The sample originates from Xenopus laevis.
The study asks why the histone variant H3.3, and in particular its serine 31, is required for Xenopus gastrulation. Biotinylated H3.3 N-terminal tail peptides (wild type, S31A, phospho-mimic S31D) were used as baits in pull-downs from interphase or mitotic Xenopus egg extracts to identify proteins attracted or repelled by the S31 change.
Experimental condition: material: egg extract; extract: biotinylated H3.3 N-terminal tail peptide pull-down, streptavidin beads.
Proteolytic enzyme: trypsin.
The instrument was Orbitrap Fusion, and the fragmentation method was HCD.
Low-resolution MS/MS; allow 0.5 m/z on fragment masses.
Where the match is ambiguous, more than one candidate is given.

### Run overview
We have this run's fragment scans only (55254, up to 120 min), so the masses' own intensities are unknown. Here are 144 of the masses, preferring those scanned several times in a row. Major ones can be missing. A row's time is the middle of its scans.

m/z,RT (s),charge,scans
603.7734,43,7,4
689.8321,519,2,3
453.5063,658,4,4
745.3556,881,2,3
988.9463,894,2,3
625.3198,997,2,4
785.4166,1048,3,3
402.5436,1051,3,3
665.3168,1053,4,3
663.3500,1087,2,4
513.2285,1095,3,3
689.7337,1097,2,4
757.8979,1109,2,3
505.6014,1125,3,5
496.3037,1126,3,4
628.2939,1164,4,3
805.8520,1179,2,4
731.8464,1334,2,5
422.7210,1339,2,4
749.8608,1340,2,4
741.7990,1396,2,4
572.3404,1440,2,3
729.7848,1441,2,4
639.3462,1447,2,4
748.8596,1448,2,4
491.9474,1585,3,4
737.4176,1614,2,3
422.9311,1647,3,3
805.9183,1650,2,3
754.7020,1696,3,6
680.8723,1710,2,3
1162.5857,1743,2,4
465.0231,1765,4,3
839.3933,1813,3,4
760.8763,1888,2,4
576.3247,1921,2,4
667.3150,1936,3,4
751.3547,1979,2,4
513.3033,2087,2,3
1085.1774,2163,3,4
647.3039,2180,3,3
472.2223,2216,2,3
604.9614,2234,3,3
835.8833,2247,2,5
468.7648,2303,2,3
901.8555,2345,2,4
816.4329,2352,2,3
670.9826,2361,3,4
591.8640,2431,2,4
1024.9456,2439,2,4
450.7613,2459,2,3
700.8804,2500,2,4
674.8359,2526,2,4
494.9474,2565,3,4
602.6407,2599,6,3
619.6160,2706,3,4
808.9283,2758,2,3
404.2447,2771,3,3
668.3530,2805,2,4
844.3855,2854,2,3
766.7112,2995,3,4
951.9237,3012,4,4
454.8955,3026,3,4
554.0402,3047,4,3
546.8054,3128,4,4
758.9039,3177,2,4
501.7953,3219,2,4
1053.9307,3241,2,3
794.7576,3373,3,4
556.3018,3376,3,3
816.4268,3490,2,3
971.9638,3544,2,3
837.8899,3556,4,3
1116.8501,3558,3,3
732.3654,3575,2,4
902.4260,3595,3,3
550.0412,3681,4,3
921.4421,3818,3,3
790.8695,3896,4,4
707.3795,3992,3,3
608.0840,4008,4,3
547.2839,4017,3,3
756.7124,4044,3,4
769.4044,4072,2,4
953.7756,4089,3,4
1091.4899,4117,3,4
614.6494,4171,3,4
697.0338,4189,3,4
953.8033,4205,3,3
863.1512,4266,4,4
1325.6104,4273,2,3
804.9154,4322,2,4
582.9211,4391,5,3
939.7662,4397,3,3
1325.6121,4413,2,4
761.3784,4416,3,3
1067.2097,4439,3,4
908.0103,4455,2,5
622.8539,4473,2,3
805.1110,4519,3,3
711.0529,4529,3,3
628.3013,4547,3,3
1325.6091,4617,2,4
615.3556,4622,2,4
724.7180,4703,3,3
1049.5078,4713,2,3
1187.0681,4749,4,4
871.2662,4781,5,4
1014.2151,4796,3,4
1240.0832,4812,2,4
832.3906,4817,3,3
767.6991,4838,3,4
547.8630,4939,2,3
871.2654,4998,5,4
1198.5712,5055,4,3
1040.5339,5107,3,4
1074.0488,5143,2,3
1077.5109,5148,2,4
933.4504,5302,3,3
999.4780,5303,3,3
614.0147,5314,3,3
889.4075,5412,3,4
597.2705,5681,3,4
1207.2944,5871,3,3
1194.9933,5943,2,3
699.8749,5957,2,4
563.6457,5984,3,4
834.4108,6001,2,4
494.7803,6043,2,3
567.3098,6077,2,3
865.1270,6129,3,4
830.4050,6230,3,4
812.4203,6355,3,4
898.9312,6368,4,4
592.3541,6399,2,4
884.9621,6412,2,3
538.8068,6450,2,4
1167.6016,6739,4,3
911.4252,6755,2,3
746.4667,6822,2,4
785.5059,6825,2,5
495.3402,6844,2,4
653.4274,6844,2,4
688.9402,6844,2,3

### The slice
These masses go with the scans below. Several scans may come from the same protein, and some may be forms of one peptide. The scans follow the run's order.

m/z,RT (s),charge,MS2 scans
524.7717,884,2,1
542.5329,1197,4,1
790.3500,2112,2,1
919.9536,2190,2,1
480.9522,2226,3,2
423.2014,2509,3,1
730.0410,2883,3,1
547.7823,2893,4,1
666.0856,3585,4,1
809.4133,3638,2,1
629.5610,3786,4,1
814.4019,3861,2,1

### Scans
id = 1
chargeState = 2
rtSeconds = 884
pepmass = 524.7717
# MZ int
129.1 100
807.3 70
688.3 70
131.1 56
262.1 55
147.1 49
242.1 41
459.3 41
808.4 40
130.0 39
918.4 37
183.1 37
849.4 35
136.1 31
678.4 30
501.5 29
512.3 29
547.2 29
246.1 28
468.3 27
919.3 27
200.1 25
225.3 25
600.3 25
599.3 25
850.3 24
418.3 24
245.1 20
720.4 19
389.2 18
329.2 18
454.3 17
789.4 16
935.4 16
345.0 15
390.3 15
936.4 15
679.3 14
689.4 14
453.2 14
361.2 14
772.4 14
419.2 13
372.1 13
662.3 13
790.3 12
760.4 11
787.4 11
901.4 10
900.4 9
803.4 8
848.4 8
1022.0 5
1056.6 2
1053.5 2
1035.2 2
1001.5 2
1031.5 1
What it could be:
  LQEMEGTIK	99%
Peak identities:
147.1,y1
361.2,y3
418.3,y4
547.2,y5
678.4,y6
807.3,y7
935.4,y8
468.3,y8^2
242.1,b2
688.3,b6
129.1,y1-H2O
918.4,y8-NH3
772.4,b7-NH3
789.4,b7 or y7-H2O
679.3,y6 M+1
689.4,b6 M+1
808.4,y7 M+1
919.3,y8-NH3 M+1

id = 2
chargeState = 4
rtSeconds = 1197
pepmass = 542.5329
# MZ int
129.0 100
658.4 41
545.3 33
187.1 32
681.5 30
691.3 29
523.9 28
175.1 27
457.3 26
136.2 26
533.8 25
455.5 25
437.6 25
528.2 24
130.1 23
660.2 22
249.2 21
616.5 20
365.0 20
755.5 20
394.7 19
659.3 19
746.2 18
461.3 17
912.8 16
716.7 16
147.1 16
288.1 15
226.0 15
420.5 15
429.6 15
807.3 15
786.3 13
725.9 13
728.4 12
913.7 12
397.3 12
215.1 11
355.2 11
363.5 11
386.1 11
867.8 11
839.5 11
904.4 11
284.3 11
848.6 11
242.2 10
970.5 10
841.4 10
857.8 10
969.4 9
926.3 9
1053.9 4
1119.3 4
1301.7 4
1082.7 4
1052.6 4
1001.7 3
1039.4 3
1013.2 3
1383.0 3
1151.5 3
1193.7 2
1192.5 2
What it could be:
  KTLEDEARTHEAQIQEIR	99%
Peak identities:
175.1,y1
288.1,y2
545.3,y4
658.4,y5
786.3,y6
429.6,y7^2
848.6,y14^2
912.8,y15^2
755.5,b13^2
461.3,b12^3 or y11^3
691.3,b12^2 or y11^2
839.5,y7-H2O or y14-H2O^2
969.4,y16^2 or y8-NH3
659.3,y5 M+1

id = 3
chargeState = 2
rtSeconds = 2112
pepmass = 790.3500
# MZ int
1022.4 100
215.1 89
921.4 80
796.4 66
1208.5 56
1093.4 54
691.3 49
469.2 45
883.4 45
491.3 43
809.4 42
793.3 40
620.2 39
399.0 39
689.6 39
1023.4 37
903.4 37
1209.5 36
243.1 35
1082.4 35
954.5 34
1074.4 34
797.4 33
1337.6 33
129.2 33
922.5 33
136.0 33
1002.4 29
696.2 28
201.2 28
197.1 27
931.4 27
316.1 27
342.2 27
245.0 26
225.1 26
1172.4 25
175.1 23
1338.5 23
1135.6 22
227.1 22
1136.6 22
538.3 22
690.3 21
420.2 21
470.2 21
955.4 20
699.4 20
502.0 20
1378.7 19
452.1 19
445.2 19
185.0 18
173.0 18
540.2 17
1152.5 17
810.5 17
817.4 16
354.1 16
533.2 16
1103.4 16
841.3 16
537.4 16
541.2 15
What it could be:
  ELEDATETAEAMNR	99%
Peak identities:
175.1,y1
420.2,y3
491.3,y4
620.2,y5
691.3,y6
921.4,y8
1022.4,y9
1093.4,y10
1208.5,y11
1337.6,y12
243.1,b2
452.1,y8-H2O^2
538.3,y10-H2O^2
225.1,b2-H2O
354.1,b3-H2O
469.2,b4-H2O
540.2,b5-H2O
215.1,a2
922.5,y8 M+1
1023.4,y9 M+1
1209.5,y11 M+1
1338.5,y12 M+1

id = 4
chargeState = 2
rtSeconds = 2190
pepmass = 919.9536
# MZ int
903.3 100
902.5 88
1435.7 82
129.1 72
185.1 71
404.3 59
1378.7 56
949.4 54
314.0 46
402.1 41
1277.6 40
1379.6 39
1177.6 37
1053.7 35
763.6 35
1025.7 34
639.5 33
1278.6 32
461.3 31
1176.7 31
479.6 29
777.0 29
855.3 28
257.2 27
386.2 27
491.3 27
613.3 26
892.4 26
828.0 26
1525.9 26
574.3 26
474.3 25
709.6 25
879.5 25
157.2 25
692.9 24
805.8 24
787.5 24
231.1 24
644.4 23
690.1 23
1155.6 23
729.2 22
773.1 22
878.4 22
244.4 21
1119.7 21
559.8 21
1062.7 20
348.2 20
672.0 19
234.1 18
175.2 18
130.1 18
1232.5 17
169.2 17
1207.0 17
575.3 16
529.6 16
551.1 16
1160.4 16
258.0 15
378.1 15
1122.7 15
What it could be:
  IAEFTTNLAEEEEKSK	99%
Peak identities:
234.1,y2
491.3,y4
878.4,y7
949.4,y8
1062.7,y9
1176.7,y10
1277.6,y11
639.5,y11^2
1378.7,y12
690.1,y12^2
1525.9,y13
763.6,y13^2
828.0,y14^2
185.1,b2
314.0,b3
461.3,b4
129.1,y1-H2O
474.3,y4-NH3
157.2,a2
1278.6,y11 M+1
1379.6,y12 M+1

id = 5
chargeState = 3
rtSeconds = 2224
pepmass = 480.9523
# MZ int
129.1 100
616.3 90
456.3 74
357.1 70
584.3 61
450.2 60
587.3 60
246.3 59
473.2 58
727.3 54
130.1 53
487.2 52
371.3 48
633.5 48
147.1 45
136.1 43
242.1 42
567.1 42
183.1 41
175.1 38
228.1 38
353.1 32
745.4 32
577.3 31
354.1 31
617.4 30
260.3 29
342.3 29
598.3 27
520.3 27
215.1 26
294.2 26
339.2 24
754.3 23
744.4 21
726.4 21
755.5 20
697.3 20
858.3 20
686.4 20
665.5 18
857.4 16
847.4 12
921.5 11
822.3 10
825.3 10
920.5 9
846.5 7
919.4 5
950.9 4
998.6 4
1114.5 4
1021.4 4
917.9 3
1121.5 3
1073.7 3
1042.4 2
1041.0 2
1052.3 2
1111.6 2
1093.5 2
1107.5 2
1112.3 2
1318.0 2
What it could be:
  KVEVQLQELQVK	99%
Peak identities:
147.1,y1
246.3,y2
487.2,y4
616.3,y5
744.4,y6
857.4,y7
228.1,b2
357.1,b3
456.3,b4
584.3,b5
697.3,b6
129.1,y1-H2O
726.4,y6-H2O
339.2,b3-H2O
598.3,b10^2 or y5-H2O
617.4,y5 M+1

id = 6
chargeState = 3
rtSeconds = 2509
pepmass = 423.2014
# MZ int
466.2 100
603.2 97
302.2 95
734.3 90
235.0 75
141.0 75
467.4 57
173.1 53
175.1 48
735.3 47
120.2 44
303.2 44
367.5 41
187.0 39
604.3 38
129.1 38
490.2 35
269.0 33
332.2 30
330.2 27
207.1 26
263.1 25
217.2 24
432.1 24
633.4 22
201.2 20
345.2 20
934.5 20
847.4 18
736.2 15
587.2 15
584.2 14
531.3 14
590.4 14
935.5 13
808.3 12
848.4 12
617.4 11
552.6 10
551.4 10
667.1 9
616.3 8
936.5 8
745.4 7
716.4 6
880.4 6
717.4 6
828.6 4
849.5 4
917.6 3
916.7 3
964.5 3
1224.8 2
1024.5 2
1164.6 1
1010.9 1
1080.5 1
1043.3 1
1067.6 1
What it could be:
  ADFSIMHYAGR	99%
Peak identities:
175.1,y1
466.2,y4
603.2,y5
302.2,y5^2
734.3,y6
367.5,y6^2
847.4,y7
934.5,y8
467.4,y8^2
187.0,b2
120.2,Imm-F
604.3,y5 M+1
735.3,y6 M+1
848.4,y7 M+1
935.5,y8 M+1

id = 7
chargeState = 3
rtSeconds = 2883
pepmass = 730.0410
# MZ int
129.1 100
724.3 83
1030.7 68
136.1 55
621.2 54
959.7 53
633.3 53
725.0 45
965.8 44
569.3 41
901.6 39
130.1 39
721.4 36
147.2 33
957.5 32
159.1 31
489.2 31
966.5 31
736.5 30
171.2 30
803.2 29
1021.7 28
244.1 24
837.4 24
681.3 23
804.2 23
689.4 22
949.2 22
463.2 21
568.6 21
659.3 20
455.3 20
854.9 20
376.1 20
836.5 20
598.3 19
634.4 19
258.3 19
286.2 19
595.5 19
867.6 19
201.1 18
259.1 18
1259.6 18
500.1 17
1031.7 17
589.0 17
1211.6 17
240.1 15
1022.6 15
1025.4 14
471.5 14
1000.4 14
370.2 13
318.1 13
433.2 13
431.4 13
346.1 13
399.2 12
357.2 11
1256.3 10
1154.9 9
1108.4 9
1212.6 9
What it could be:
  KEEELQAALARVEEESTQK	99%
Peak identities:
147.2,y1
376.1,y3
463.2,y4
721.4,y6
589.0,y10^2
837.4,y15^2
901.6,y16^2
965.8,y17^2
1030.7,y18^2
957.5,b17^2
129.1,y1-H2O
240.1,b2-H2O
1021.7,b18^2 or y18-H2O^2
724.3,precursor-H2O^3

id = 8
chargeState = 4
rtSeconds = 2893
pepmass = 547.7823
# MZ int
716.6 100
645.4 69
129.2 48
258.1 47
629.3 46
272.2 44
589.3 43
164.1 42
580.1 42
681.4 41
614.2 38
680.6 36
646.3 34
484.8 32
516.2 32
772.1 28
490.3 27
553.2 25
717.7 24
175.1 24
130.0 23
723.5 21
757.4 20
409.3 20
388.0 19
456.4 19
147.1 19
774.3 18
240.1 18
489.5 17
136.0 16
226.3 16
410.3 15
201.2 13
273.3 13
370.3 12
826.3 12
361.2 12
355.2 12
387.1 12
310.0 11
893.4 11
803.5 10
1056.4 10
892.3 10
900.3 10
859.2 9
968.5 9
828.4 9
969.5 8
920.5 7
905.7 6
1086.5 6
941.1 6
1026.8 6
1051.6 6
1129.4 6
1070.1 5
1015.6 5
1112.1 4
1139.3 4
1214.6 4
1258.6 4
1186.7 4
What it could be:
  KEEELQAALARVEEESTQK	99%
Peak identities:
147.1,y1
361.2,y6^2
553.2,y9^2
645.4,y11^2
680.6,y12^2
716.6,y13^2
258.1,b2
387.1,b3
516.2,b4
629.3,b5
757.4,b6
828.4,b7
490.3,b13^3
129.2,y1-H2O
240.1,b2-H2O
370.3,b3-NH3 or b6-H2O^2

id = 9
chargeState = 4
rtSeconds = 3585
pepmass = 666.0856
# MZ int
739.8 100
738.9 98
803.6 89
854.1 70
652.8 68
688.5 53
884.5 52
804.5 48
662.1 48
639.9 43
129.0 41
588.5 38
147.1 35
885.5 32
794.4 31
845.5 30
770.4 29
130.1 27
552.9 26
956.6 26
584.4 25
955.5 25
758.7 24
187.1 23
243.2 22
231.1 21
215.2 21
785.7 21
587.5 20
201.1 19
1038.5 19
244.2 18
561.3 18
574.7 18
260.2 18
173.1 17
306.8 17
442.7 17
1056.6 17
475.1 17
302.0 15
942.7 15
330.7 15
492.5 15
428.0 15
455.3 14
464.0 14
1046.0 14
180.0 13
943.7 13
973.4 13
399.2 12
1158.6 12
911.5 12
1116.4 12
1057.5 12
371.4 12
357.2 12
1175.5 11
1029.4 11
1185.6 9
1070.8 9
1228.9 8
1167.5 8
What it could be:
  LQRELEDATETAEAMNREVNTLK	99%
Peak identities:
147.1,y1
260.2,y2
475.1,y4
973.4,y8
552.9,y9^2
1175.5,y10
588.5,y10^2
652.8,y11^2
688.5,y12^2
738.9,y13^2
803.6,y14^2
854.1,y15^2
884.5,b7
442.7,b7^2
955.5,b8
1056.6,b9
1185.6,b10
129.0,y1-H2O
243.2,y2-NH3
956.6,y8-NH3
1158.6,y10-NH3
1038.5,b9-H2O
1167.5,b10-H2O
770.4,b14-H2O^2
885.5,b7 M+1
1057.5,b9 M+1

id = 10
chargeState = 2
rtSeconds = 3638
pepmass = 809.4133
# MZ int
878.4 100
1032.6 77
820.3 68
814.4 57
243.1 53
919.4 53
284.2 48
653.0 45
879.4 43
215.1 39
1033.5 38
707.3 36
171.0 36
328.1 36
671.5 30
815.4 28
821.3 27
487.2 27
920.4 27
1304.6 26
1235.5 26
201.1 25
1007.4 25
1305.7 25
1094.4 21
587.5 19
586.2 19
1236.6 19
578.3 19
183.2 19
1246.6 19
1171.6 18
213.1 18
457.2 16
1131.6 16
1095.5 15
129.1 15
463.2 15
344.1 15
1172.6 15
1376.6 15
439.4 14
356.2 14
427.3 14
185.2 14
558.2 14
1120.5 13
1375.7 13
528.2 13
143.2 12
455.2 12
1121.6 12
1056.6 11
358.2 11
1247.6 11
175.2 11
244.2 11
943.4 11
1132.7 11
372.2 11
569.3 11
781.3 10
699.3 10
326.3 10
What it could be:
  LEEDVLVLEDQTSK	99%
Peak identities:
463.2,y4
578.3,y5
707.3,y6
820.3,y7
919.4,y8
1032.6,y9
1131.6,y10
1246.6,y11
1375.7,y12
243.1,b2
372.2,b3
487.2,b4
586.2,b5
699.3,b6
129.1,y1-H2O
215.1,a2
344.1,a3
558.2,a5
821.3,y7 M+1
920.4,y8 M+1
1033.5,y9 M+1
1132.7,y10 M+1
1247.6,y11 M+1

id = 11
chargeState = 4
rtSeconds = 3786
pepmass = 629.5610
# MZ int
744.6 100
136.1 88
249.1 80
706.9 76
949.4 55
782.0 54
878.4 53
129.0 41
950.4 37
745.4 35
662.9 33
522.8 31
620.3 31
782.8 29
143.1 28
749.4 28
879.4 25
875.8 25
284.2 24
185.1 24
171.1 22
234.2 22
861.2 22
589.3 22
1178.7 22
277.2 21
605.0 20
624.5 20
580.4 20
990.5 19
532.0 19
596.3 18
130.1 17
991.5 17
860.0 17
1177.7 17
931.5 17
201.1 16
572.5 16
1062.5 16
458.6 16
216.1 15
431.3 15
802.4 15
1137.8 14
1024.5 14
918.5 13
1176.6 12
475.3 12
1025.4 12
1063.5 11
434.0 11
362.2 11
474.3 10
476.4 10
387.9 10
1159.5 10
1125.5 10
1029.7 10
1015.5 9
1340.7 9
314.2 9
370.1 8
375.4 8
Against scan 4, this peptide measures about 676.32 Da heavier. Shared peaks include scan 4's y2, y7, y8, y9 and y10. Moved by the same mass: scan 4's b3 to 990.5 (b8 here).
What it could be:
  LYEDRIAEFTTNLAEEEEKSK	99%
Peak identities:
234.2,y2
362.2,y3
620.3,y5
749.4,y6
375.4,y6^2
878.4,y7
949.4,y8
475.3,y8^2
1062.5,y9
532.0,y9^2
1176.6,y10
277.2,b2
431.3,b7^2
990.5,b8
129.0,y1-H2O
216.1,y2-H2O
931.5,y8-H2O
1159.5,y10-NH3
249.1,a2
136.1,Imm-Y
879.4,y7 M+1
950.4,y8 M+1
1063.5,y9 M+1

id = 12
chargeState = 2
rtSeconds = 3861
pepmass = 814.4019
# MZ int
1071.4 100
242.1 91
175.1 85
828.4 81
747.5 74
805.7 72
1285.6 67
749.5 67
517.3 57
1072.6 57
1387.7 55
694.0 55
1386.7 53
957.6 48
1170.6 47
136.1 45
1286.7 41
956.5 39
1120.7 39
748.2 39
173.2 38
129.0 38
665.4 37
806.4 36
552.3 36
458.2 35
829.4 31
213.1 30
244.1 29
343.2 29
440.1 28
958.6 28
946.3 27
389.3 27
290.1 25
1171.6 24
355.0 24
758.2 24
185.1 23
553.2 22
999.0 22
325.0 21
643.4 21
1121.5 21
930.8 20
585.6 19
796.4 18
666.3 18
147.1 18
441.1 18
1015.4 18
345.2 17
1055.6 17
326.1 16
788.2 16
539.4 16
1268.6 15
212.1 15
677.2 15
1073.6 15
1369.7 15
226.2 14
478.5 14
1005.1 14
What it could be:
  (+42.01)-AQTDVDKYLYVDR	99%
Peak identities:
175.1,y1
290.1,y2
389.3,y3
552.3,y4
665.4,y5
828.4,y6
956.5,y7
1071.4,y8
1170.6,y9
1285.6,y10
643.4,y10^2
1386.7,y11
694.0,y11^2
758.2,y12^2
242.1,b2
343.2,b3
458.2,b4
1268.6,y10-NH3
1369.7,y11-NH3
325.0,b3-H2O
440.1,b4-H2O
946.3,b8-NH3
805.7,precursor-H2O^2
136.1,Imm-Y
666.3,y5 M+1
829.4,y6 M+1
1072.6,y8 M+1
1171.6,y9 M+1
1286.7,y10 M+1
1387.7,y11 M+1

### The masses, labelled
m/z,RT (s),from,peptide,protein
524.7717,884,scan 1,LQEMEGTIK,a variant or close relative of myh9.L
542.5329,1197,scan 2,KTLEDEARTHEAQIQEIR,a variant or close relative of myh9.L
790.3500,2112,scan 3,ELEDATETAEAMNR,a variant or close relative of myh9.L
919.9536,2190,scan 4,IAEFTTNLAEEEEKSK,a variant or close relative of myh9.L
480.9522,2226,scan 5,KVEVQLQELQVK,a variant or close relative of myh9.L
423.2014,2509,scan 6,ADFSIMHYAGR,a variant or close relative of myh9.L
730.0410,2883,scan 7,KEEELQAALARVEEESTQK,a variant or close relative of myh9.L
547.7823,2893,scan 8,KEEELQAALARVEEESTQK,a variant or close relative of myh9.L
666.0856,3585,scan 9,LQRELEDATETAEAMNREVNTLK,a variant or close relative of myh9.L
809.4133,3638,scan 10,LEEDVLVLEDQTSK,a variant or close relative of myh9.L
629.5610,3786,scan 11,LYEDRIAEFTTNLAEEEEKSK,a variant or close relative of myh9.L
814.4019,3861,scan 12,(+42.01)-AQTDVDKYLYVDR,myh9.L

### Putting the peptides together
- Scans 1, 2, 3, 4, 5, 6, 7, 8, 9, 10, 11 and 12: 11 peptides of Myosin-9 (myh9.L, O93522) or of its close relatives.